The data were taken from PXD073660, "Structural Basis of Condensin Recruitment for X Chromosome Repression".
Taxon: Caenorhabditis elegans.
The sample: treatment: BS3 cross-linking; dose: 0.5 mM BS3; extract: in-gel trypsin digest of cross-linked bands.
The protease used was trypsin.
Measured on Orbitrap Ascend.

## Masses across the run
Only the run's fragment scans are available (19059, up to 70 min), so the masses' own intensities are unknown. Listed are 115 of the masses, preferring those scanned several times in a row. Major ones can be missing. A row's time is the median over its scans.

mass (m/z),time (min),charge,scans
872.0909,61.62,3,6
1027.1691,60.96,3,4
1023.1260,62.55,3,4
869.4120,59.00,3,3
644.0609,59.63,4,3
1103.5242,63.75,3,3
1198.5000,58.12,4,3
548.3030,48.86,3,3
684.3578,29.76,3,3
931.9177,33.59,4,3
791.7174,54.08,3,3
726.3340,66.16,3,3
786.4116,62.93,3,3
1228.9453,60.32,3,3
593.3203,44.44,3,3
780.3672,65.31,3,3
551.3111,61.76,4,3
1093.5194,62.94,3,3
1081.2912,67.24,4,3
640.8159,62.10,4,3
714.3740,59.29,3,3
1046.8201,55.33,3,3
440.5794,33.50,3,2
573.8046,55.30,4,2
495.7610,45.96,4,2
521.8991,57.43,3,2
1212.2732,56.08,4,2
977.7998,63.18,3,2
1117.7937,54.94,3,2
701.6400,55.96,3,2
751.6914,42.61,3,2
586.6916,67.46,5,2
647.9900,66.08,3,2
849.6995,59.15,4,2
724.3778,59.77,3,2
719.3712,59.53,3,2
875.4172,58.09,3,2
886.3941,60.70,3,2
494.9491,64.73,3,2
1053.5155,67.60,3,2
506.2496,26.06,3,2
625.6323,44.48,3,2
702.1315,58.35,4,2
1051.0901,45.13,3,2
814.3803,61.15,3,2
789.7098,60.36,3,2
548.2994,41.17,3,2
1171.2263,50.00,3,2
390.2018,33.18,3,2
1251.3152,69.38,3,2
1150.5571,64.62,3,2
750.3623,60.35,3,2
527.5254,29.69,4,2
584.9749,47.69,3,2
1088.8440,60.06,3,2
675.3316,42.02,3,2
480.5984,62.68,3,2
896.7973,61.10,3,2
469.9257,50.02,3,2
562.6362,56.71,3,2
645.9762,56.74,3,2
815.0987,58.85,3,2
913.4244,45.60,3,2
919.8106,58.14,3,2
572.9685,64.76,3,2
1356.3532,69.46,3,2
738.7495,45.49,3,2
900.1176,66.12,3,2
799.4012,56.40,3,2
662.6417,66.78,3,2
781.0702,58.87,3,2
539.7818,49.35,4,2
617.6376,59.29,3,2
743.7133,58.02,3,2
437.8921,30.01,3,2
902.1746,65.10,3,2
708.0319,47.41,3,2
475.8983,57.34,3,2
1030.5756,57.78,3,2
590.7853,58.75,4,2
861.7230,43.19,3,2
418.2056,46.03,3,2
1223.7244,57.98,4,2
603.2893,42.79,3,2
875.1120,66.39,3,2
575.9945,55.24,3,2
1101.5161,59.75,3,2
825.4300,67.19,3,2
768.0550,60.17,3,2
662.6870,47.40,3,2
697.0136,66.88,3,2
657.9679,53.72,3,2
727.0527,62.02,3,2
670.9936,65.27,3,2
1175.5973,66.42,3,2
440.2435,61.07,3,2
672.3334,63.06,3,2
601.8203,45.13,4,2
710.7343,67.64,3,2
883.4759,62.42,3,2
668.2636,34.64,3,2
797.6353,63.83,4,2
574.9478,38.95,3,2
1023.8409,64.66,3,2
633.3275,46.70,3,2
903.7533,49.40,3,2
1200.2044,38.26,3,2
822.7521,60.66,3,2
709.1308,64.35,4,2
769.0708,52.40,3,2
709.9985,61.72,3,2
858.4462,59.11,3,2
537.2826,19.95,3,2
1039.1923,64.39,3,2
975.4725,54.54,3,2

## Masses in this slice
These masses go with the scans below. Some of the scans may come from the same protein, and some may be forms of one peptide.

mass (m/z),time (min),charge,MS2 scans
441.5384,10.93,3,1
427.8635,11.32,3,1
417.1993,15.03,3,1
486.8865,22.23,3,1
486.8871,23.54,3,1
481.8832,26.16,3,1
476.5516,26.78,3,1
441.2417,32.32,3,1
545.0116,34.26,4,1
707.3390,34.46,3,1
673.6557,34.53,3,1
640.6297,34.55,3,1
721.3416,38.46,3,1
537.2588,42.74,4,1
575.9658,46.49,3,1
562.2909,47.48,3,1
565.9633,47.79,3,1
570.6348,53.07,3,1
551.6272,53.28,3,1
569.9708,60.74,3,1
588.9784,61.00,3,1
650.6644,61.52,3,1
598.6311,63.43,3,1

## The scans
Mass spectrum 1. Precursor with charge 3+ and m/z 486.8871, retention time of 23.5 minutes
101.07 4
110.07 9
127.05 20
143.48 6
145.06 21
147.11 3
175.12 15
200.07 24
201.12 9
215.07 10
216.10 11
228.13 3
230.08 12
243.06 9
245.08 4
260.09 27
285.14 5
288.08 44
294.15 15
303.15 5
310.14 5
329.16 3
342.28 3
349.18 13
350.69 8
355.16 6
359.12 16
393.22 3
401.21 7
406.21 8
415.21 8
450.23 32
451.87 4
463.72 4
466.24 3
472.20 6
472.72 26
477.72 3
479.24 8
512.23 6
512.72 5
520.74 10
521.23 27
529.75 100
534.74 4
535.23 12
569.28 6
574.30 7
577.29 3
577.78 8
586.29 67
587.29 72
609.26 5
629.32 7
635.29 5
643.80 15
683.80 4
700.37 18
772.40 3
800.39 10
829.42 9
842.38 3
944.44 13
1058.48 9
Labelled peaks: 175.12 (y1 +R) | 349.18 (y3 +SS) | 450.23 (y4 +T) | 587.29 (y5 +H) | 294.15 (y5++) | 700.37 (y6 +I) | 350.69 (y6++) | 829.42 (y7 +E) | 415.21 (y7++) | 944.44 (y8 +D) | 472.72 (y8++) | 1058.48 (y9 +N) | 529.75 (y9++) | 586.29 (y10++ +I) | 643.80 (y11++ +D) | 288.08 (b2 +(+57.02)-DD) | 569.28 (y5-H2O) | 285.14 (y5-H2O++) | 406.21 (y7-H2O++) | 463.72 (y8-H2O++) | 520.74 (y9-H2O++) | 521.23 (y9-NH3++) | 577.29 (y10-H2O++) | 577.78 (y10-NH3++) | 635.29 (y11-NH3++) | 145.06 (a1) | 260.09 (a2) | 228.13 (internal IN) | 230.08 (internal ND) | 245.08 (internal DE) | 359.12 (internal NDE) | 472.20 (internal INDE) | 110.07 (immonium H)
Call: (+57.02)-DDINDEIHTSSR (65%) / D(+57.02)DINDEIHTSSR (25%)
These differ only in where the modification sits.
From: Condensin complex subunit capg-1 (capg-1, G5EFJ4)

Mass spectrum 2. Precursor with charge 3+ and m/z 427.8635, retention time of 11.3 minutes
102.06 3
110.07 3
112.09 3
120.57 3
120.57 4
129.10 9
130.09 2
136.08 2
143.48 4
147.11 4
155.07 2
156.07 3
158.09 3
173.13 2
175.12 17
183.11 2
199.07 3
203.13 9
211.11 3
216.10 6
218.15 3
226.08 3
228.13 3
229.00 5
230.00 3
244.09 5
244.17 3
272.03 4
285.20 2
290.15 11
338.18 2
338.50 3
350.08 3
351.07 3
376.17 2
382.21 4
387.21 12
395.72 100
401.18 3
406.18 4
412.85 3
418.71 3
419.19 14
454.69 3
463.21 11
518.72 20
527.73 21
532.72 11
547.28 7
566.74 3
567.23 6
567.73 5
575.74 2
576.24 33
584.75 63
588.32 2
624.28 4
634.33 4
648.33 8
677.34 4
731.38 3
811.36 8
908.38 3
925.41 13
Labelled peaks: 175.12 (y1 +R) | 290.15 (y2 +D) | 419.19 (y3 +E) | 547.28 (y4 +K) | 648.33 (y5 +T) | 811.36 (y6 +M(+31.99)) | 406.18 (y6++) | 925.41 (y7 +N) | 463.21 (y7++) | 527.73 (y8++ +E) | 584.75 (y9++ +N) | 228.13 (b2 +IN) | 158.09 (y1-NH3) | 401.18 (y3-H2O) | 908.38 (y7-NH3) | 454.69 (y7-NH3++) | 518.72 (y8-H2O++) | 575.74 (y9-H2O++) | 576.24 (y9-NH3++) | 211.11 (b2-NH3) | 216.10 (internal NE-CO) | 226.08 (internal NE-H2O) | 244.09 (internal NE) | 102.06 (immonium E) | 112.09 (immonium R-NH3)
Call: INENM(+31.99)TKEDR (90%)
From: Condensin complex subunit capg-1 (capg-1, G5EFJ4)

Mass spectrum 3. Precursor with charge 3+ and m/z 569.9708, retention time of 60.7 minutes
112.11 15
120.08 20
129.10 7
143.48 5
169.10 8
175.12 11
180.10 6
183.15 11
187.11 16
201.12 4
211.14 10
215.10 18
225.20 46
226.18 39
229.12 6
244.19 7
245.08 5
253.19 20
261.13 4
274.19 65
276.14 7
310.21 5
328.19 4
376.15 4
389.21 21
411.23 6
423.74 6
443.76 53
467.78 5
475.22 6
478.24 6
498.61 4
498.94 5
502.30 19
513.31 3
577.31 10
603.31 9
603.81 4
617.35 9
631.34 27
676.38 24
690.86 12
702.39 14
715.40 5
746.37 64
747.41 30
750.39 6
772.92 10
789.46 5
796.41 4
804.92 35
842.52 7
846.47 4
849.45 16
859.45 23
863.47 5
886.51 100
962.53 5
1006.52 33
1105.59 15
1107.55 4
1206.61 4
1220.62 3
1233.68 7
Labelled peaks: 175.12 (y1 +R) | 274.19 (y2 +V) | 389.21 (y3 +D) | 502.30 (y4 +I) | 631.34 (y5 +E) | 746.37 (y6 +D) | 859.45 (y7 +L) | 1006.52 (y8 +F) | 1105.59 (y9 +V) | 1233.68 (y10 +K) | 617.35 (y10++) | 690.86 (y11++ +M(+15.99)) | 747.41 (y12++ +L) | 498.61 (y12+++) | 804.92 (y13++ +D) | 215.10 (b2 +VD) | 328.19 (b3 +L) | 475.22 (b4 +M(+15.99)) | 603.31 (b5 +K) | 702.39 (b6 +V) | 849.45 (b7 +F) | 962.53 (b8 +L) | 1206.61 (b10 +DE) | 603.81 (b10++) | 715.40 (y12-CH4SO++) | 772.92 (y13-CH4SO++) | 187.11 (a2) | 201.12 (internal DL-CO) | 229.12 (internal DL) | 245.08 (internal DE) | 261.13 (internal LM(+15.99)) | 276.14 (internal M(+15.99)K) | 376.15 (internal DLM(+15.99)) | 120.08 (immonium F) | 498.94 (y12+++ M+1)
Call: VDLM(+15.99)KVFLDEIDVR (99%)
From: Condensin complex subunit capg-1 (capg-1, G5EFJ4)

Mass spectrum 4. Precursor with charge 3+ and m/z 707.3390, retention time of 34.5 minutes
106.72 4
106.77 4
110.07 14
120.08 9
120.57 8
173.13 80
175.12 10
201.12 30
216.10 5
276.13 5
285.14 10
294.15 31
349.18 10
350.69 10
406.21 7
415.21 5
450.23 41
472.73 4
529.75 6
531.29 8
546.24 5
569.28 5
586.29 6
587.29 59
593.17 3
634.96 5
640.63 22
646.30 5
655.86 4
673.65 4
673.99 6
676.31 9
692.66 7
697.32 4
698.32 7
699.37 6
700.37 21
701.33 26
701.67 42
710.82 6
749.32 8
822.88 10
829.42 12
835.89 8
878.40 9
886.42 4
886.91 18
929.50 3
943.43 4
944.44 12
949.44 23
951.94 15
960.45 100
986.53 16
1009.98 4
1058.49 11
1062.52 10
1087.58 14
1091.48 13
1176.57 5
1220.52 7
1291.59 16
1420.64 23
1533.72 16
Labelled peaks: 175.12 (y1 +R) | 349.18 (y3 +SS) | 450.23 (y4 +T) | 587.29 (y5 +H) | 294.15 (y5++) | 700.37 (y6 +I) | 350.69 (y6++) | 829.42 (y7 +E) | 415.21 (y7++) | 944.44 (y8 +D) | 472.73 (y8++) | 1058.49 (y9 +N) | 529.75 (y9++) | 586.29 (y10++ +I) | 822.88 (y14++) | 886.91 (y15++ +Q) | 960.45 (y16++ +F) | 640.63 (y16+++) | 1009.98 (y17++ +V) | 673.65 (y17+++) | 201.12 (b2 +TV) | 949.44 (b8) | 1062.52 (b9 +I) | 1176.57 (b10 +N) | 1291.59 (b11 +D) | 646.30 (b11++) | 1420.64 (b12 +E) | 710.82 (b12++) | 1533.72 (b13 +I) | 835.89 (b14++ +H) | 886.42 (b15++ +T) | 569.28 (y5-H2O) | 285.14 (y5-H2O++) | 406.21 (y7-H2O++) | 878.40 (y15-NH3++) | 951.94 (y16-NH3++) | 173.13 (a2) | 701.67 (p-NH3+++) | 216.10 (internal QS) | 276.13 (internal FQ) | 110.07 (immonium H) | 120.08 (immonium F) | 673.99 (y17+++ M+1)
Call: TVFQSRDDINDEIHTSSR (99%)
From: Condensin complex subunit capg-1 (capg-1, G5EFJ4)

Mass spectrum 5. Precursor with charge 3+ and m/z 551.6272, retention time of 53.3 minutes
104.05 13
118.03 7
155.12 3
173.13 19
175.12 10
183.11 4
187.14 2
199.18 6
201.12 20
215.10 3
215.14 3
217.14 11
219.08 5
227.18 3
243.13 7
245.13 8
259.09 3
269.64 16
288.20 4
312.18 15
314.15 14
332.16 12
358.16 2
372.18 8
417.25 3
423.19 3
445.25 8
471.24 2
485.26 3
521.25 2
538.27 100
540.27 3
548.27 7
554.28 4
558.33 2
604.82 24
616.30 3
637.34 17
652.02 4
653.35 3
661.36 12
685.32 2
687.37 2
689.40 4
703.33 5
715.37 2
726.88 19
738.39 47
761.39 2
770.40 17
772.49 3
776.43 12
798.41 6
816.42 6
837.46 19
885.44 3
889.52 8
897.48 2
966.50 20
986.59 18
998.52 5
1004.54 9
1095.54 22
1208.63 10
Labelled peaks: 175.12 (y1 +R) | 312.18 (y2 +H) | 538.27 (y4 +PE) | 269.64 (y4++) | 637.34 (y5 +V) | 738.39 (y6 +T) | 837.46 (y7 +V) | 966.50 (y8 +E) | 1095.54 (y9 +E) | 548.27 (y9++) | 1208.63 (y10 +I) | 604.82 (y10++) | 661.36 (y11++ +I) | 726.88 (y12++ +M) | 770.40 (y13++ +S) | 201.12 (b2 +LS) | 332.16 (b3 +M) | 445.25 (b4 +I) | 558.33 (b5 +I) | 687.37 (b6 +E) | 816.42 (b7 +E) | 521.25 (y4-NH3) | 761.39 (y13-H2O++) | 183.11 (b2-H2O) | 314.15 (b3-H2O) | 798.41 (b7-H2O) | 897.48 (b8-H2O) | 998.52 (b9-H2O) | 173.13 (a2) | 417.25 (a4) | 199.18 (internal II-CO) | 215.14 (internal IE-CO) | 217.14 (internal MI-CO) | 219.08 (internal SM) | 227.18 (internal II) | 243.13 (internal IE) | 245.13 (internal MI) | 259.09 (internal EE) | 358.16 (internal EEV) | 372.18 (internal IEE) | 471.24 (internal IEEV) | 485.26 (internal IIEE) | 104.05 (immonium M)
Call: LSMIIEEVTVPEHR (99%)
From: Condensin complex subunit capg-1 (capg-1, G5EFJ4)

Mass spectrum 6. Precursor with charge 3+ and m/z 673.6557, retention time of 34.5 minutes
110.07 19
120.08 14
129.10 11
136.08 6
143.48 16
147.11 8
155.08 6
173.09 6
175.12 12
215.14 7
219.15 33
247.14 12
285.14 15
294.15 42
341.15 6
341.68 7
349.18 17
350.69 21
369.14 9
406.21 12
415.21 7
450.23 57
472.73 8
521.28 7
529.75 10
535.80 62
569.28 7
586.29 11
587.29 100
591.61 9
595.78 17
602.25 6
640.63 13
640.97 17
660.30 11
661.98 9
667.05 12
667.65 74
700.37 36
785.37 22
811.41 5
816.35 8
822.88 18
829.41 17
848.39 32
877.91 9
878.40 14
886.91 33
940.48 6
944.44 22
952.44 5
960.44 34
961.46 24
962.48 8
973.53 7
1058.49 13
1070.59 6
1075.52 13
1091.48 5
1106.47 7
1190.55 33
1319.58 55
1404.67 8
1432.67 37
Relative to scan 4, the neutral mass is about 101.05 Da lighter. Shared peaks include that scan's y8++, y9, y9++, y10++, y14++, y15++, y16++ and y16+++. Shifted by that mass, divided by the ion's charge: scan 4's b8 to 848.39 (b7 here), b10 to 1075.52 (b9 here), b11 to 1190.55 (b10 here), b11++ to 595.78 (b10++ here), b12 to 1319.58 (b11 here).
Labelled peaks: 175.12 (y1 +R) | 349.18 (y3 +SS) | 450.23 (y4 +T) | 587.29 (y5 +H) | 294.15 (y5++) | 700.37 (y6 +I) | 350.69 (y6++) | 829.41 (y7 +E) | 415.21 (y7++) | 944.44 (y8 +D) | 472.73 (y8++) | 1058.49 (y9 +N) | 529.75 (y9++) | 586.29 (y10++ +I) | 822.88 (y14++) | 886.91 (y15++ +Q) | 591.61 (y15+++) | 960.44 (y16++ +F) | 640.63 (y16+++) | 247.14 (b2 +VF) | 848.39 (b7) | 1075.52 (b9 +IN) | 1190.55 (b10 +D) | 595.78 (b10++) | 1319.58 (b11 +E) | 660.30 (b11++) | 1432.67 (b12 +I) | 785.37 (b13++ +H) | 569.28 (y5-H2O) | 285.14 (y5-H2O++) | 341.68 (y6-H2O++) | 811.41 (y7-H2O) | 406.21 (y7-H2O++) | 877.91 (y15-H2O++) | 878.40 (y15-NH3++) | 219.15 (a2) | 1404.67 (a12) | 667.65 (p-H2O+++) | 110.07 (immonium H) | 120.08 (immonium F) | 640.97 (y16+++ M+1)
Call: VFQSRDDINDEIHTSSR (99%)
From: Condensin complex subunit capg-1 (capg-1, G5EFJ4)

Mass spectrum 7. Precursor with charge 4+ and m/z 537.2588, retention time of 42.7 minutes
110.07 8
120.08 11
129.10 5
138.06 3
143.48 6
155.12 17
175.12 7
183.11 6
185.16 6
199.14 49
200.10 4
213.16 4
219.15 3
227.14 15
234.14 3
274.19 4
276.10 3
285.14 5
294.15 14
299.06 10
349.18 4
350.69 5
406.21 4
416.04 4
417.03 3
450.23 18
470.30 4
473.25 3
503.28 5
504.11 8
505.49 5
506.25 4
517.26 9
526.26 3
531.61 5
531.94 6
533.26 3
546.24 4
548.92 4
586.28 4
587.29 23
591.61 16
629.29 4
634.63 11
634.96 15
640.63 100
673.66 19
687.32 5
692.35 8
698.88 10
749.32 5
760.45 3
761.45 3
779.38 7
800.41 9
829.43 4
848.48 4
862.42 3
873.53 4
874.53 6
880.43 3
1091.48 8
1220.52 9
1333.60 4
Relative to scan 4, this peptide measures about 26.01 Da heavier. Recurring here: scan 4's y1, y3, y4, y5, y5++, y6++, y16+++ and y17+++. Moved by the same mass: that scan's b2 to 227.14.
Labelled peaks: 175.12 (y1 +R) | 349.18 (y3 +SS) | 450.23 (y4 +T) | 587.29 (y5 +H) | 294.15 (y5++) | 350.69 (y6++ +I) | 548.92 (y14+++) | 591.61 (y15+++ +Q) | 640.63 (y16+++ +F) | 673.66 (y17+++ +V) | 505.49 (y17++++) | 227.14 (b2 +(+26.02)-TV) | 285.14 (y5-H2O++) | 406.21 (y7-H2O++) | 199.14 (a2) | 110.07 (immonium H) | 120.08 (immonium F)
Call: (+26.02)-TVFQSRDDINDEIHTSSR (80%)
From: Condensin complex subunit capg-1 (capg-1, G5EFJ4), if the peptide is right

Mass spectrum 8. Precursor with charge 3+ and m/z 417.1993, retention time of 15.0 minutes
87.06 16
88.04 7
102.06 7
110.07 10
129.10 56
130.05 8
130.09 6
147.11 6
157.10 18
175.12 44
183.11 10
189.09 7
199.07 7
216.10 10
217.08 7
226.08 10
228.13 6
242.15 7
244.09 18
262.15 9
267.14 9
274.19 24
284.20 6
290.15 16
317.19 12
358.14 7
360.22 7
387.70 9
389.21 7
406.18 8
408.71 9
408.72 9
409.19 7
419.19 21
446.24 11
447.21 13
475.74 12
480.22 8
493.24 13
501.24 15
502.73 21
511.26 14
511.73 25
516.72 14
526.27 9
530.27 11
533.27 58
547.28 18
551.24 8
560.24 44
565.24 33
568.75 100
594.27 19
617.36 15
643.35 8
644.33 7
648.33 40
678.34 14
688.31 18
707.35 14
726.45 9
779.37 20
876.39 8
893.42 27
Compared with scan 2, the neutral mass is about 31.99 Da lighter. Recurring here: scan 2's b2, y1, y2, y3, y4 and y5. Shifted by that mass, divided by the ion's charge: scan 2's y6 to 779.37, y7 to 893.42, y7++ to 447.21, y8++ to 511.73, y9++ to 568.75.
Labelled peaks: 175.12 (y1 +R) | 290.15 (y2 +D) | 419.19 (y3 +E) | 547.28 (y4 +K) | 648.33 (y5 +T) | 779.37 (y6 +M) | 893.42 (y7 +N) | 447.21 (y7++) | 511.73 (y8++ +E) | 568.75 (y9++ +N) | 228.13 (b2 +IN) | 876.39 (y7-NH3) | 502.73 (y8-H2O++) | 560.24 (y9-NH3++) | 358.14 (internal NEN) | 87.06 (immonium N) | 88.04 (immonium D) | 102.06 (immonium E)
Call: INENMTKEDR (99%)
From: Condensin complex subunit capg-1 (capg-1, G5EFJ4)

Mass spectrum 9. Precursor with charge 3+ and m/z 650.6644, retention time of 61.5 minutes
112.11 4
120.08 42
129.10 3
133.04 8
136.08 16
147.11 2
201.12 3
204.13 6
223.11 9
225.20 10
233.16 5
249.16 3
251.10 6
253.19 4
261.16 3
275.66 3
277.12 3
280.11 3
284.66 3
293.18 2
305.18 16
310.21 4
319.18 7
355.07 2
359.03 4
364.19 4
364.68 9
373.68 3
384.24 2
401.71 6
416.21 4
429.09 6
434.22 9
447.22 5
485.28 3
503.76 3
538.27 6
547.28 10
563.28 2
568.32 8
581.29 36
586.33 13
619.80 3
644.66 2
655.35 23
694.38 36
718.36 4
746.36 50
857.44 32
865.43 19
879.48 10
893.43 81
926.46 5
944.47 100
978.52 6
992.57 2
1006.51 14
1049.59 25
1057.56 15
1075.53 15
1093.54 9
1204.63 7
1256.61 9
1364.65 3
Labelled peaks: 147.11 (y1 +K) | 204.13 (y2 +G) | 305.18 (y3 +T) | 434.22 (y4 +E) | 581.29 (y5 +F) | 694.38 (y6 +I) | 857.44 (y7 +Y) | 944.47 (y8 +S) | 1057.56 (y9 +I) | 1204.63 (y10 +F) | 1364.65 (y11 +C(+57.02)) | 384.24 (b3 +RIN) | 485.28 (b4 +T) | 586.33 (b5 +T) | 746.36 (b6 +C(+57.02)) | 373.68 (b6++) | 893.43 (b7 +F) | 447.22 (b7++) | 1006.51 (b8 +I) | 503.76 (b8++) | 1093.54 (b9 +S) | 547.28 (b9++) | 1256.61 (b10 +Y) | 129.10 (y1-H2O) | 416.21 (y4-H2O) | 563.28 (y5-H2O) | 926.46 (y8-H2O) | 568.32 (b5-H2O) | 284.66 (b5-H2O++) | 364.68 (b6-H2O++) | 1075.53 (b9-H2O) | 538.27 (b9-H2O++) | 619.80 (b10-H2O++) | 718.36 (a6) | 865.43 (a7) | 978.52 (a8) | 644.66 (p-H2O+++) | 201.12 (internal IS) | 223.11 (internal SY-CO) | 233.16 (internal FI-CO) | 251.10 (internal SY) | 261.16 (internal FI) | 277.12 (internal FE) | 364.19 (internal ISY) | 120.08 (immonium F) | 133.04 (immonium C(cam)) | 136.08 (immonium Y)
Call: RINTTC(+57.02)FISYIFETGK (99%)
From: Condensin complex subunit capg-1 (capg-1, G5EFJ4)

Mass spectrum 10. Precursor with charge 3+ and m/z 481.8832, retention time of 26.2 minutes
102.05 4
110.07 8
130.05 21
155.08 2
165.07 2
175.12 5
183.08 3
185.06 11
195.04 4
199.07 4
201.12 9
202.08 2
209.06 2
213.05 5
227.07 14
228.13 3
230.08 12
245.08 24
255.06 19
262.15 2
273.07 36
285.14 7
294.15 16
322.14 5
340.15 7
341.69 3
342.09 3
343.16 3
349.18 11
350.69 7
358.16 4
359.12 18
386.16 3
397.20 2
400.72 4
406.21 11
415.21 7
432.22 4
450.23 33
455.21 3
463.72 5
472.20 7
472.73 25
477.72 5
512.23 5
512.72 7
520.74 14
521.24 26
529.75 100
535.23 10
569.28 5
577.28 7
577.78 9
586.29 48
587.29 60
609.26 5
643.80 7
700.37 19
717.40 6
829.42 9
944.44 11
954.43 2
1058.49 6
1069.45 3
Against scan 6, this peptide measures about 575.32 Da lighter. Shared peaks include scan 6's y6++, y7, y7++, y8, y8++, y9, y9++ and y10++. Shifted by that mass: scan 6's b7 to 273.07 (b2 here).
Labelled peaks: 175.12 (y1 +R) | 262.15 (y2 +S) | 349.18 (y3 +S) | 450.23 (y4 +T) | 587.29 (y5 +H) | 294.15 (y5++) | 700.37 (y6 +I) | 350.69 (y6++) | 829.42 (y7 +E) | 415.21 (y7++) | 944.44 (y8 +D) | 472.73 (y8++) | 1058.49 (y9 +N) | 529.75 (y9++) | 586.29 (y10++ +I) | 643.80 (y11++ +D) | 273.07 (b2 +(+42.01)-DD) | 386.16 (b3 +I) | 432.22 (y4-H2O) | 569.28 (y5-H2O) | 285.14 (y5-H2O++) | 341.69 (y6-H2O++) | 406.21 (y7-H2O++) | 463.72 (y8-H2O++) | 520.74 (y9-H2O++) | 521.24 (y9-NH3++) | 577.28 (y10-H2O++) | 577.78 (y10-NH3++) | 255.06 (b2-H2O) | 130.05 (a1) | 245.08 (a2) | 358.16 (a3) | 202.08 (internal ND-CO) | 228.13 (internal IN) | 230.08 (internal ND) | 343.16 (internal DIN) | 359.12 (internal NDE) | 472.20 (internal INDE) | 102.05 (immonium E) | 110.07 (immonium H)
Call: (+42.01)-DDINDEIHTSSR (85%)
From: Condensin complex subunit capg-1 (capg-1, G5EFJ4)

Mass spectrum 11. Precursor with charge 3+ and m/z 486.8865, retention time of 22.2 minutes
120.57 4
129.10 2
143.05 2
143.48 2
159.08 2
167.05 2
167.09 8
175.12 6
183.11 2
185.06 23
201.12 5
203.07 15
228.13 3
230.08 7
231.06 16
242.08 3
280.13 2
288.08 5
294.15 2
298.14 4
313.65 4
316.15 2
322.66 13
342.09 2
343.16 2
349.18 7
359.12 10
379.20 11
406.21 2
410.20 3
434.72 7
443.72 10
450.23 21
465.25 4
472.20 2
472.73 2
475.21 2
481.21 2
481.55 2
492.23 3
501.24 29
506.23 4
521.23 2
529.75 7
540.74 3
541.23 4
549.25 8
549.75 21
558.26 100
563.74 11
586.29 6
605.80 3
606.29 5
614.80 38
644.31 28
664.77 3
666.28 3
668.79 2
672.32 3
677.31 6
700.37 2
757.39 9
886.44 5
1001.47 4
Compared with scan 10, this peptide measures about 15.01 Da heavier. Recurring here: scan 10's y1, y3 and y4.
Labelled peaks: 175.12 (y1 +R) | 349.18 (y3 +SS) | 450.23 (y4 +T) | 644.31 (y5 +H(+57.02)) | 322.66 (y5++) | 757.39 (y6 +I) | 379.20 (y6++) | 886.44 (y7 +E) | 443.72 (y7++) | 1001.47 (y8 +D) | 501.24 (y8++) | 558.26 (y9++ +N) | 614.80 (y10++ +I) | 410.20 (y10+++) | 672.32 (y11++ +D) | 231.06 (b2 +DD) | 313.65 (y5-H2O++) | 434.72 (y7-H2O++) | 492.23 (y8-H2O++) | 549.25 (y9-H2O++) | 549.75 (y9-NH3++) | 605.80 (y10-H2O++) | 606.29 (y10-NH3++) | 203.07 (a2) | 316.15 (a3) | 481.21 (p-NH3+++) | 228.13 (internal IN) | 230.08 (internal ND) | 343.16 (internal DIN) | 359.12 (internal NDE) | 472.20 (internal INDE) | 481.55 (p-NH3+++ M+1)
Call: DDINDEIH(+57.02)TSSR (90%)
From: Condensin complex subunit capg-1 (capg-1, G5EFJ4)

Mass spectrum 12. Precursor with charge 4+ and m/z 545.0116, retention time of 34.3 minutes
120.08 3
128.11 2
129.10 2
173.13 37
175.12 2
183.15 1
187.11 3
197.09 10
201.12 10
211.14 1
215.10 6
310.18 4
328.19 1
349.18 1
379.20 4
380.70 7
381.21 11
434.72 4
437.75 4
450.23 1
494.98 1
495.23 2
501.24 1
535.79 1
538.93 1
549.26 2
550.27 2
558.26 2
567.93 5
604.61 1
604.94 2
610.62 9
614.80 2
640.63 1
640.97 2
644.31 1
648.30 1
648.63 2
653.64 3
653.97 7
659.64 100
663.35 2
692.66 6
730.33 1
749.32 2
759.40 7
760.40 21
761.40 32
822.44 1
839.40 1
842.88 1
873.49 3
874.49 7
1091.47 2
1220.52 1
Compared with scan 4, the neutral mass is about 57.02 Da heavier. Recurring here: that scan's b2, y1, y3 and y4. Moved by the same mass, divided by the ion's charge: that scan's y5 to 644.31, y6++ to 379.20, y8++ to 501.24, y9++ to 558.26, y10++ to 614.80.
Labelled peaks: 175.12 (y1 +R) | 349.18 (y3 +SS) | 450.23 (y4 +T) | 644.31 (y5 +H(+57.02)) | 379.20 (y6++ +I) | 501.24 (y8++ +DE) | 558.26 (y9++ +N) | 614.80 (y10++ +I) | 567.93 (y14+++) | 610.62 (y15+++ +Q) | 659.64 (y16+++ +F) | 494.98 (y16++++) | 692.66 (y17+++ +V) | 201.12 (b2 +TV) | 434.72 (y7-H2O++) | 842.88 (y14-NH3++) | 173.13 (a2) | 120.08 (immonium F) | 495.23 (y16++++ M+1)
Call: TVFQSRDDINDEIH(+57.02)TSSR (90%)
From: Condensin complex subunit capg-1 (capg-1, G5EFJ4)

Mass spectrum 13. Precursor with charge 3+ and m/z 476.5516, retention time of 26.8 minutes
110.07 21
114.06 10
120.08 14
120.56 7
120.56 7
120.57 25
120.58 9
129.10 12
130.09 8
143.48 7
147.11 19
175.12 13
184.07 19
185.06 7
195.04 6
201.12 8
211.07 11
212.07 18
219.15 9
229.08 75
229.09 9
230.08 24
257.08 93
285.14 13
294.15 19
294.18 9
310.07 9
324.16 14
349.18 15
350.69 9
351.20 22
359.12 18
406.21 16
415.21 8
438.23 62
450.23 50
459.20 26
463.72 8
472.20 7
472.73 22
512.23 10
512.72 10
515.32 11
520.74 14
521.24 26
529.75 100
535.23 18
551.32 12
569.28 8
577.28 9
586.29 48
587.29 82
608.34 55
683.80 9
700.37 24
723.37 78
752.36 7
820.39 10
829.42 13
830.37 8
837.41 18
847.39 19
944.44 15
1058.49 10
Against scan 11, the neutral mass is about 31.00 Da lighter. The peaks in common include that scan's y1, y3 and y4.
Labelled peaks: 175.12 (y1 +R) | 349.18 (y3 +SS) | 450.23 (y4 +T) | 587.29 (y5 +H) | 294.15 (y5++) | 700.37 (y6 +I) | 350.69 (y6++) | 829.42 (y7 +E) | 415.21 (y7++) | 944.44 (y8 +D) | 472.73 (y8++) | 1058.49 (y9 +N) | 529.75 (y9++) | 586.29 (y10++ +I) | 257.08 (b2 +(+26.02)-DD) | 569.28 (y5-H2O) | 285.14 (y5-H2O++) | 406.21 (y7-H2O++) | 463.72 (y8-H2O++) | 520.74 (y9-H2O++) | 521.24 (y9-NH3++) | 577.28 (y10-H2O++) | 114.06 (a1) | 229.08 (a2) | 230.08 (internal ND) | 359.12 (internal NDE) | 472.20 (internal INDE) | 110.07 (immonium H)
Call: (+26.02)-DDINDEIHTSSR (85%)
From: Condensin complex subunit capg-1 (capg-1, G5EFJ4)

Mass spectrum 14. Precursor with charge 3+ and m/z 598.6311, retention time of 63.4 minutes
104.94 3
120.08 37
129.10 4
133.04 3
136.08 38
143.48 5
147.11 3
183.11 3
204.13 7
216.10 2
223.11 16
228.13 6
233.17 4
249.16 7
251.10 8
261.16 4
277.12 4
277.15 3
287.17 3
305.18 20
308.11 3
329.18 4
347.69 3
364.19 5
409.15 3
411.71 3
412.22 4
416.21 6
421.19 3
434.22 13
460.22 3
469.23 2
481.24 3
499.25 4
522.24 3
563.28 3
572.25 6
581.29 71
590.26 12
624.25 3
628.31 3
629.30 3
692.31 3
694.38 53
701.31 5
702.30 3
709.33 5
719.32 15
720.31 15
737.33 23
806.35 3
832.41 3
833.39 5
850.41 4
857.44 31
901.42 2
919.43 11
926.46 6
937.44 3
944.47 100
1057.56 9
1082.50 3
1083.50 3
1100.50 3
Relative to scan 9, this peptide measures about 156.10 Da lighter. Recurring here: that scan's y2, y3, y4, y5, y6, y7, y8 and y9. Moved by the same mass: that scan's b3 to 228.13 (b2 here), b4 to 329.18 (b3 here), b6 to 590.26 (b5 here), b7 to 737.33 (b6 here), b8 to 850.41 (b7 here).
Labelled peaks: 147.11 (y1 +K) | 204.13 (y2 +G) | 305.18 (y3 +T) | 434.22 (y4 +E) | 581.29 (y5 +F) | 694.38 (y6 +I) | 347.69 (y6++) | 857.44 (y7 +Y) | 944.47 (y8 +S) | 1057.56 (y9 +I) | 228.13 (b2 +IN) | 329.18 (b3 +T) | 590.26 (b5 +TC(+57.02)) | 737.33 (b6 +F) | 850.41 (b7 +I) | 937.44 (b8 +S) | 1100.50 (b9 +Y) | 129.10 (y1-H2O) | 287.17 (y3-H2O) | 416.21 (y4-H2O) | 563.28 (y5-H2O) | 926.46 (y8-H2O) | 412.22 (b4-H2O) | 572.25 (b5-H2O) | 719.32 (b6-H2O) | 720.31 (b6-NH3) | 832.41 (b7-H2O) | 833.39 (b7-NH3) | 919.43 (b8-H2O) | 1082.50 (b9-H2O) | 709.33 (a6) | 216.10 (internal NT) | 223.11 (internal SY-CO) | 233.17 (internal FI-CO) | 249.16 (internal YI-CO) | 251.10 (internal SY) | 261.16 (internal FI) | 277.12 (internal FE) | 277.15 (internal YI) | 308.11 (internal C(+57.02)F) | 364.19 (internal ISY) | 409.15 (internal TC(+57.02)F) | 421.19 (internal C(+57.02)FI) | 522.24 (internal TC(+57.02)FI) | 120.08 (immonium F) | 133.04 (immonium C(cam)) | 136.08 (immonium Y) | 1083.50 (b9-H2O M+1)
Call: INTTC(+57.02)FISYIFETGK (99%)
From: Condensin complex subunit capg-1 (capg-1, G5EFJ4)

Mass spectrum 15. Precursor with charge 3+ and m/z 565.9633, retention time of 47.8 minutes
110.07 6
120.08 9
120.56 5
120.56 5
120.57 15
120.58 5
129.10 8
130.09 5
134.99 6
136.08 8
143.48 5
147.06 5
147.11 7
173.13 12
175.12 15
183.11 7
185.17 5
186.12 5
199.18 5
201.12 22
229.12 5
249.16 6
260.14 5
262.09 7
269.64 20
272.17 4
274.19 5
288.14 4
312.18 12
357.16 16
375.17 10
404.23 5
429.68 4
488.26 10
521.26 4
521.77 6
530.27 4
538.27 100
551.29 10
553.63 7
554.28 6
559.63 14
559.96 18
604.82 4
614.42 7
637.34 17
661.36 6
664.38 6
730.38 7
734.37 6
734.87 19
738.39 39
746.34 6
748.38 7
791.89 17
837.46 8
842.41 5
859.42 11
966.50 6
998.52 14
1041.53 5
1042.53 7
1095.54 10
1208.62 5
Labelled peaks: nothing assigned
Call: no peptide assigned

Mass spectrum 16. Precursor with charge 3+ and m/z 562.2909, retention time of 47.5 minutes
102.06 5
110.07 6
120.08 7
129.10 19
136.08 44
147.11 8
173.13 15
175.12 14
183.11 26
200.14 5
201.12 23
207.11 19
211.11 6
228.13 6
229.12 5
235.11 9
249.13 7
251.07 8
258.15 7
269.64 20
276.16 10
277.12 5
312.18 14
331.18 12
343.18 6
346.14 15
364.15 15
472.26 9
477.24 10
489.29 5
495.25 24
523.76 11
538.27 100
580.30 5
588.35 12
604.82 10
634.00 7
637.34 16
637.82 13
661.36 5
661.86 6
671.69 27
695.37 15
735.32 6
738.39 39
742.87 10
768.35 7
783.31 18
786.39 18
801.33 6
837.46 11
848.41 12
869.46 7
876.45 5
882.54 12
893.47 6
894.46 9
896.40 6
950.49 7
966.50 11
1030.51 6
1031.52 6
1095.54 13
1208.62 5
Relative to scan 5, this peptide measures about 31.99 Da heavier. Shared peaks include scan 5's y5, y6, y7, y8, y9, y10, y10++ and y11++. Moved by the same mass, divided by the ion's charge: that scan's b3 to 364.15, b4 to 477.24, b7 to 848.41, y12++ to 742.87, y13++ to 786.39.
Labelled peaks: 175.12 (y1 +R) | 312.18 (y2 +H) | 538.27 (y4 +PE) | 269.64 (y4++) | 637.34 (y5 +V) | 738.39 (y6 +T) | 837.46 (y7 +V) | 966.50 (y8 +E) | 1095.54 (y9 +E) | 1208.62 (y10 +I) | 604.82 (y10++) | 661.36 (y11++ +I) | 742.87 (y12++ +M(+31.99)) | 786.39 (y13++ +S) | 201.12 (b2 +LS) | 364.15 (b3 +M(+31.99)) | 477.24 (b4 +I) | 848.41 (b7 +IEE) | 183.11 (b2-H2O) | 346.14 (b3-H2O) | 1030.51 (b9-H2O) | 173.13 (a2) | 211.11 (internal EV-H2O) | 229.12 (internal EV) | 249.13 (internal M(+31.99)I-CO) | 251.07 (internal SM(+31.99)) | 277.12 (internal M(+31.99)I) | 102.06 (immonium E) | 110.07 (immonium H) | 661.86 (y11++ M+1) | 1031.52 (b9-H2O M+1)
Call: LSM(+31.99)IIEEVTVPEHR (90%)
From: Condensin complex subunit capg-1 (capg-1, G5EFJ4)

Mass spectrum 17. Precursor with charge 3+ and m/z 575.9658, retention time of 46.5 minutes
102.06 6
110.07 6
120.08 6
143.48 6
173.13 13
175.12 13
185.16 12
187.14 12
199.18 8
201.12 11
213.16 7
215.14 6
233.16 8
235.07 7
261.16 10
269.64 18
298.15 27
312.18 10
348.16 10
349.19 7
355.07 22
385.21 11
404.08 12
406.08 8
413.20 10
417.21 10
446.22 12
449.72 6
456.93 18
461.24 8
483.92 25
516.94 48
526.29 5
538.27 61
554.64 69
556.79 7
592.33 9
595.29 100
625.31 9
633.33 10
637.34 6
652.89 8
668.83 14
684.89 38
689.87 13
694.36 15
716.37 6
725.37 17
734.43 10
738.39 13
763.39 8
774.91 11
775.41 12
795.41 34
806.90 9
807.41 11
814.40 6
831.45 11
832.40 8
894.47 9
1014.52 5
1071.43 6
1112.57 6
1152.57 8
Relative to scan 5, this peptide measures about 73.02 Da heavier. Recurring here: that scan's b2, y1 and y2. Shifted by that mass, divided by the ion's charge: scan 5's y12++ to 763.39, y13++ to 806.90.
Labelled peaks: 175.12 (y1 +R) | 312.18 (y2 +H) | 595.29 (y4 +PE(+57.02)) | 298.15 (y4++) | 694.36 (y5 +V) | 795.41 (y6 +T) | 894.47 (y7 +V) | 1152.57 (y9 +EE) | 633.33 (y10++ +I) | 689.87 (y11++ +I) | 763.39 (y12++ +M(+15.99)) | 806.90 (y13++ +S) | 538.27 (y13+++) | 201.12 (b2 +LS) | 348.16 (b3 +M(+15.99)) | 461.24 (b4 +I) | 832.40 (b7 +IEE) | 814.40 (b7-H2O) | 1014.52 (b9-H2O) | 173.13 (a2) | 554.64 (p-CH4SO+++) | 102.06 (immonium E) | 110.07 (immonium H) | 807.41 (y13++ M+1)
Call: LSM(+15.99)IIEEVTVPE(+57.02)HR (65%) / LSM(+15.99)IIEEVTVPEH(+57.02)R (5%)
These differ only in where the modification sits.
From: Condensin complex subunit capg-1 (capg-1, G5EFJ4), if the peptide is right

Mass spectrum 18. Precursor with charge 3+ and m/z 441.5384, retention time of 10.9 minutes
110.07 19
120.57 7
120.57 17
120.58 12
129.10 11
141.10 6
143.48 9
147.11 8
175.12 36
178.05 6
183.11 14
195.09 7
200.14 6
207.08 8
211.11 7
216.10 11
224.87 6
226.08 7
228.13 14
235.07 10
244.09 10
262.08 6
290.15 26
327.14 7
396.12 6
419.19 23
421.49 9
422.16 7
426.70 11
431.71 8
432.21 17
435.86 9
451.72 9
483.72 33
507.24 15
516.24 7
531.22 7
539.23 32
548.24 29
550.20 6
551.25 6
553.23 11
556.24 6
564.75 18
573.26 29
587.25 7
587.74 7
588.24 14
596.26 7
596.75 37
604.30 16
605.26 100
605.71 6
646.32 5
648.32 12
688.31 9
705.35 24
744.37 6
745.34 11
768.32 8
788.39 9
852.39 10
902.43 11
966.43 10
Against scan 8, this peptide measures about 73.02 Da heavier. Recurring here: scan 8's b2, y1, y2 and y3. Moved by the same mass, divided by the ion's charge: that scan's y6 to 852.39, y7 to 966.43, y7++ to 483.72, y8++ to 548.24, y9++ to 605.26.
Labelled peaks: 175.12 (y1 +R) | 290.15 (y2 +D) | 419.19 (y3 +E) | 604.30 (y4 +K(+57.02)) | 705.35 (y5 +T) | 852.39 (y6 +M(+15.99)) | 426.70 (y6++) | 966.43 (y7 +N) | 483.72 (y7++) | 548.24 (y8++ +E) | 605.26 (y9++ +N) | 228.13 (b2 +IN) | 788.39 (y6-CH4SO) | 902.43 (y7-CH4SO) | 451.72 (y7-CH4SO++) | 516.24 (y8-CH4SO++) | 539.23 (y8-H2O++) | 573.26 (y9-CH4SO++) | 596.26 (y9-H2O++) | 596.75 (y9-NH3++) | 211.11 (b2-NH3) | 200.14 (a2) | 435.86 (p-NH3+++) | 216.10 (internal NE-CO) | 226.08 (internal NE-H2O) | 244.09 (internal NE) | 262.08 (internal NM(+15.99))
Call: INENM(+15.99)TK(+57.02)EDR (90%)
From: Condensin complex subunit capg-1 (capg-1, G5EFJ4)

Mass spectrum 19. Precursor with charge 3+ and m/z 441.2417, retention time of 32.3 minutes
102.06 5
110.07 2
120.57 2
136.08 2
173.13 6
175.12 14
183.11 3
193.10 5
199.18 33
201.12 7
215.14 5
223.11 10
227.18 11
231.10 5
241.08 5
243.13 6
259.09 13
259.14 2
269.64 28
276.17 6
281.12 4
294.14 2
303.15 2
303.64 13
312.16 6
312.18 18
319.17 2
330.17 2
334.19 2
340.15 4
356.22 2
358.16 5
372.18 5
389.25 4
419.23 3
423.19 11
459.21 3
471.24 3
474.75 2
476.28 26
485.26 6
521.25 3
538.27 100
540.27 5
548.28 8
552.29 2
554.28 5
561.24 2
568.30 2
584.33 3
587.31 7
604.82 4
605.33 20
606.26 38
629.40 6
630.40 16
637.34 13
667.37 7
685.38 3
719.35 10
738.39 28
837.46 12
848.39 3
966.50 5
Relative to scan 5, the neutral mass is about 331.16 Da lighter. Shared peaks include that scan's y4, y4++, y5, y6, y7, y8, y9++ and y10++. Moved by the same mass: scan 5's b5 to 227.18 (b2 here), b6 to 356.22 (b3 here), b7 to 485.26 (b4 here).
Labelled peaks: 175.12 (y1 +R) | 312.18 (y2 +H) | 538.27 (y4 +PE) | 269.64 (y4++) | 637.34 (y5 +V) | 319.17 (y5++) | 738.39 (y6 +T) | 837.46 (y7 +V) | 419.23 (y7++) | 966.50 (y8 +E) | 548.28 (y9++ +E) | 604.82 (y10++ +I) | 227.18 (b2 +II) | 356.22 (b3 +E) | 485.26 (b4 +E) | 584.33 (b5 +V) | 685.38 (b6 +T) | 521.25 (y4-NH3) | 474.75 (y8-H2O++) | 667.37 (b6-H2O) | 199.18 (a2) | 173.13 (internal VT-CO) | 183.11 (internal VT-H2O) | 201.12 (internal VT) | 215.14 (internal IE-CO) | 231.10 (internal EE-CO) | 241.08 (internal EE-H2O) | 243.13 (internal IE) | 259.09 (internal EE) | 312.16 (internal EVT-H2O) | 330.17 (internal EVT) | 340.15 (internal EEV-H2O) | 358.16 (internal EEV) | 372.18 (internal IEE) | 459.21 (internal EEVT) | 471.24 (internal IEEV) | 102.06 (immonium E) | 110.07 (immonium H)
Call: IIEEVTVPEHR (99%)
From: Condensin complex subunit capg-1 (capg-1, G5EFJ4)

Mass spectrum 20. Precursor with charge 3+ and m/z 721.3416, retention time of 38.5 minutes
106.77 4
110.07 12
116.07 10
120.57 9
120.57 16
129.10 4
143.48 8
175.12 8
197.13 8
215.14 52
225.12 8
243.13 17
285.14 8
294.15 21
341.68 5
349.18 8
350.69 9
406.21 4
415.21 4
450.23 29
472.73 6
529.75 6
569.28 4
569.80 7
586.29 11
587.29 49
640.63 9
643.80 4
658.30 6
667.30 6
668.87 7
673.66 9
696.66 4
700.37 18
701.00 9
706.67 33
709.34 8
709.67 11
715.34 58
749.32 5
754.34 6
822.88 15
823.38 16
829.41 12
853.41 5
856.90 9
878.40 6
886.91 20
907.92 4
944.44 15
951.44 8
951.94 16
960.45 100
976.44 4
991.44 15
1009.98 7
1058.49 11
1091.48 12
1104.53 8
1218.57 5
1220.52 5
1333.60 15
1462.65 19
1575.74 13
Compared with scan 12, this peptide measures about 15.01 Da lighter. The peaks in common include scan 12's y1, y3 and y4.
Labelled peaks: 175.12 (y1 +R) | 349.18 (y3 +SS) | 450.23 (y4 +T) | 587.29 (y5 +H) | 294.15 (y5++) | 700.37 (y6 +I) | 350.69 (y6++) | 829.41 (y7 +E) | 415.21 (y7++) | 944.44 (y8 +D) | 472.73 (y8++) | 1058.49 (y9 +N) | 529.75 (y9++) | 586.29 (y10++ +I) | 643.80 (y11++ +D) | 822.88 (y14++ +SRD) | 886.91 (y15++ +Q) | 960.45 (y16++ +F) | 640.63 (y16+++) | 1009.98 (y17++ +V) | 673.66 (y17+++) | 243.13 (b2 +(+42.01)-TV) | 991.44 (b8) | 1104.53 (b9 +I) | 1218.57 (b10 +N) | 1333.60 (b11 +D) | 667.30 (b11++) | 1462.65 (b12 +E) | 1575.74 (b13 +I) | 856.90 (b14++ +H) | 569.28 (y5-H2O) | 285.14 (y5-H2O++) | 341.68 (y6-H2O++) | 406.21 (y7-H2O++) | 878.40 (y15-NH3++) | 951.44 (y16-H2O++) | 951.94 (y16-NH3++) | 225.12 (b2-H2O) | 658.30 (b11-H2O++) | 116.07 (a1) | 215.14 (a2) | 715.34 (p-H2O+++) | 110.07 (immonium H) | 823.38 (y14++ M+1)
Call: (+42.01)-TVFQSRDDINDEIHTSSR (85%)
From: Condensin complex subunit capg-1 (capg-1, G5EFJ4)

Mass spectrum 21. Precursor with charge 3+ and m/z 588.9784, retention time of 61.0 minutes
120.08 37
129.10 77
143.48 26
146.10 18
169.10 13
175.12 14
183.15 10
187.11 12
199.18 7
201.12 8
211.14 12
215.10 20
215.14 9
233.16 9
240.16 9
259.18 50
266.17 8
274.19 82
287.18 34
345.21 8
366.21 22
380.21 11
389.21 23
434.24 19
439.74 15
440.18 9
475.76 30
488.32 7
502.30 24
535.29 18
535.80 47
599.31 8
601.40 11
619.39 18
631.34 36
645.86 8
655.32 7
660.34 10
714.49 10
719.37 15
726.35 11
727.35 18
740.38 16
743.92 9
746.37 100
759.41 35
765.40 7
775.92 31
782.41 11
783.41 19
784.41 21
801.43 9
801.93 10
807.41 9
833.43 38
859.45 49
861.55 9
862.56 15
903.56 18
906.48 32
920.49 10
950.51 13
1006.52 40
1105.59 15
Relative to scan 3, this peptide measures about 57.02 Da heavier. Shared peaks include scan 3's y2, y3, y4, y5, y6, y7, y8 and y9. Moved by the same mass, divided by the ion's charge: that scan's b5 to 660.34, b6 to 759.41, b7 to 906.48, y10++ to 645.86, y11++ to 719.37.
Labelled peaks: 175.12 (y1 +R) | 274.19 (y2 +V) | 389.21 (y3 +D) | 502.30 (y4 +I) | 631.34 (y5 +E) | 746.37 (y6 +D) | 859.45 (y7 +L) | 1006.52 (y8 +F) | 1105.59 (y9 +V) | 645.86 (y10++ +K(+57.02)) | 719.37 (y11++ +M(+15.99)) | 775.92 (y12++ +L) | 833.43 (y13++ +D) | 215.10 (b2 +VD) | 660.34 (b5 +LM(+15.99)K(+57.02)) | 759.41 (b6 +V) | 380.21 (b6++) | 906.48 (b7 +F) | 743.92 (y12-CH4SO++) | 801.43 (y13-CH4SO++) | 187.11 (a2) | 120.08 (immonium F) | 801.93 (y13-CH4SO++ M+1)
Call: VDLM(+15.99)K(+57.02)VFLDEIDVR (90%)
From: Condensin complex subunit capg-1 (capg-1, G5EFJ4)

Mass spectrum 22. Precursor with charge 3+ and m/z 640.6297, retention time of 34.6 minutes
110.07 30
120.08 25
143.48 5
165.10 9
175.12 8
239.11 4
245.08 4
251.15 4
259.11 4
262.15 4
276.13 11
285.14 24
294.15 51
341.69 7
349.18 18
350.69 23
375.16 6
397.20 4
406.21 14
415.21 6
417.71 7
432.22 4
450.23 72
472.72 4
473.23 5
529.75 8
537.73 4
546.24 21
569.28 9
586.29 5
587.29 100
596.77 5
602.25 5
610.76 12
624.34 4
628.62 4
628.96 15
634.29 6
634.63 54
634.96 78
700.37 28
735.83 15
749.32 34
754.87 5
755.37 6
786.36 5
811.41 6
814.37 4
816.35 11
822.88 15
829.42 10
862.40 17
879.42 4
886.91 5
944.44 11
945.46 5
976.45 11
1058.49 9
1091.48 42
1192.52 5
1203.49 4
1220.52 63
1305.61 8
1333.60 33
Compared with scan 6, the neutral mass is about 99.08 Da lighter. The peaks in common include that scan's y7++, y8, y8++, y9, y9++, y10++, y14++ and y15++. Moved by the same mass, divided by the ion's charge: scan 6's b7 to 749.32 (b6 here), b9 to 976.45 (b8 here), b10 to 1091.48 (b9 here), b10++ to 546.24 (b9++ here), b11 to 1220.52 (b10 here).
Labelled peaks: 175.12 (y1 +R) | 262.15 (y2 +S) | 349.18 (y3 +S) | 450.23 (y4 +T) | 587.29 (y5 +H) | 294.15 (y5++) | 700.37 (y6 +I) | 350.69 (y6++) | 829.42 (y7 +E) | 415.21 (y7++) | 944.44 (y8 +D) | 472.72 (y8++) | 1058.49 (y9 +N) | 529.75 (y9++) | 586.29 (y10++ +I) | 822.88 (y14++) | 886.91 (y15++ +Q) | 276.13 (b2 +FQ) | 634.29 (b5 +SRD) | 749.32 (b6 +D) | 375.16 (b6++) | 862.40 (b7 +I) | 976.45 (b8 +N) | 1091.48 (b9 +D) | 546.24 (b9++) | 1220.52 (b10 +E) | 610.76 (b10++) | 1333.60 (b11 +I) | 735.83 (b12++ +H) | 786.36 (b13++ +T) | 432.22 (y4-H2O) | 569.28 (y5-H2O) | 285.14 (y5-H2O++) | 341.69 (y6-H2O++) | 811.41 (y7-H2O) | 406.21 (y7-H2O++) | 814.37 (y14-NH3++) | 259.11 (b2-NH3) | 537.73 (b9-NH3++) | 1203.49 (b10-NH3) | 602.25 (b10-NH3++) | 1192.52 (a10) | 1305.61 (a11) | 634.63 (p-H2O+++) | 634.96 (p-NH3+++) | 239.11 (internal HT) | 245.08 (internal DE) | 251.15 (internal IH) | 110.07 (immonium H) | 120.08 (immonium F)
Call: FQSRDDINDEIHTSSR (90%)
From: Condensin complex subunit capg-1 (capg-1, G5EFJ4)

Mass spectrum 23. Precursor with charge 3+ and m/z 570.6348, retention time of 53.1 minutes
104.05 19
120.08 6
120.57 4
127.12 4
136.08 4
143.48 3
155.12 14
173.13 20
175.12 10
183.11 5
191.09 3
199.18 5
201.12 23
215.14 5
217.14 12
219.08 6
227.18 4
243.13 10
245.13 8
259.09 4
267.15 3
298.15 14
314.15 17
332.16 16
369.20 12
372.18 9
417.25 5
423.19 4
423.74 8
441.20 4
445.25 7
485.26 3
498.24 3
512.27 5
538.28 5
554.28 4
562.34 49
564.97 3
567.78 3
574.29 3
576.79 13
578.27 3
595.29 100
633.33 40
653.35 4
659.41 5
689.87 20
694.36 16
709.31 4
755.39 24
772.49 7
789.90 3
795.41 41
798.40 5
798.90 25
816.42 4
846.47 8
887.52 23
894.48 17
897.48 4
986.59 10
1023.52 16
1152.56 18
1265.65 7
Relative to scan 5, this peptide measures about 57.02 Da heavier. Shared peaks include that scan's b2, b3, b4, b7 and y1. Moved by the same mass, divided by the ion's charge: that scan's y2 to 369.20, y4 to 595.29, y4++ to 298.15, y5 to 694.36, y6 to 795.41.
Labelled peaks: 175.12 (y1 +R) | 369.20 (y2 +H(+57.02)) | 498.24 (y3 +E) | 595.29 (y4 +P) | 298.15 (y4++) | 694.36 (y5 +V) | 795.41 (y6 +T) | 894.48 (y7 +V) | 1023.52 (y8 +E) | 512.27 (y8++) | 1152.56 (y9 +E) | 576.79 (y9++) | 1265.65 (y10 +I) | 633.33 (y10++) | 689.87 (y11++ +I) | 755.39 (y12++ +M) | 798.90 (y13++ +S) | 201.12 (b2 +LS) | 332.16 (b3 +M) | 445.25 (b4 +I) | 816.42 (b7 +IEE) | 578.27 (y4-NH3) | 567.78 (y9-H2O++) | 789.90 (y13-H2O++) | 183.11 (b2-H2O) | 314.15 (b3-H2O) | 798.40 (b7-H2O) | 897.48 (b8-H2O) | 173.13 (a2) | 417.25 (a4) | 191.09 (internal SM-CO) | 199.18 (internal II-CO) | 215.14 (internal IE-CO) | 217.14 (internal MI-CO) | 219.08 (internal SM) | 227.18 (internal II) | 243.13 (internal IE) | 245.13 (internal MI) | 259.09 (internal EE) | 372.18 (internal IEE) | 485.26 (internal IIEE) | 104.05 (immonium M)
Call: LSMIIEEVTVPEH(+57.02)R (90%)
From: Condensin complex subunit capg-1 (capg-1, G5EFJ4)

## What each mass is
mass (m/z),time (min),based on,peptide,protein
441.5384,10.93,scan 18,INENM(+15.99)TK(+57.02)EDR,capg-1
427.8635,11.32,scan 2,INENM(+31.99)TKEDR,capg-1
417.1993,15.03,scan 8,INENMTKEDR,capg-1
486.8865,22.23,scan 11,DDINDEIH(+57.02)TSSR,capg-1
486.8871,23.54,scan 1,(+57.02)-DDINDEIHTSSR (site uncertain),capg-1
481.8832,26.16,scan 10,(+42.01)-DDINDEIHTSSR,capg-1
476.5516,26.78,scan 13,(+26.02)-DDINDEIHTSSR,capg-1
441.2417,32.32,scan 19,IIEEVTVPEHR,capg-1
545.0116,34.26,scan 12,TVFQSRDDINDEIH(+57.02)TSSR,capg-1
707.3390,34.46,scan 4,TVFQSRDDINDEIHTSSR,capg-1
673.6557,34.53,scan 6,VFQSRDDINDEIHTSSR,capg-1
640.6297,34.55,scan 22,FQSRDDINDEIHTSSR,capg-1
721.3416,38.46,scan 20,(+42.01)-TVFQSRDDINDEIHTSSR,capg-1
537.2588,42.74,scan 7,(+26.02)-TVFQSRDDINDEIHTSSR (uncertain),"capg-1, if the peptide is right"
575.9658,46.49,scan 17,LSM(+15.99)IIEEVTVPE(+57.02)HR (uncertain),"capg-1, if the peptide is right"
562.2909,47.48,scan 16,LSM(+31.99)IIEEVTVPEHR,capg-1
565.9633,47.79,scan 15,unlabelled,-
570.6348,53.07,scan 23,LSMIIEEVTVPEH(+57.02)R,capg-1
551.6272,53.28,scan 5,LSMIIEEVTVPEHR,capg-1
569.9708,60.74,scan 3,VDLM(+15.99)KVFLDEIDVR,capg-1
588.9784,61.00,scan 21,VDLM(+15.99)K(+57.02)VFLDEIDVR,capg-1
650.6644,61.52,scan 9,RINTTC(+57.02)FISYIFETGK,capg-1
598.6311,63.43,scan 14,INTTC(+57.02)FISYIFETGK,capg-1

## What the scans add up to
- Scans 1, 2, 3, 4, 5, 6, 8, 9, 10, 11, 12, 13, 14, 16, 18, 19, 20, 21, 22 and 23: 10 peptides of Condensin complex subunit capg-1 (capg-1, G5EFJ4). These scans cover residues 64-73, 92-109, 126-153 and 196-211 of its 1153 residues. Scans 7 and 17 may belong here too.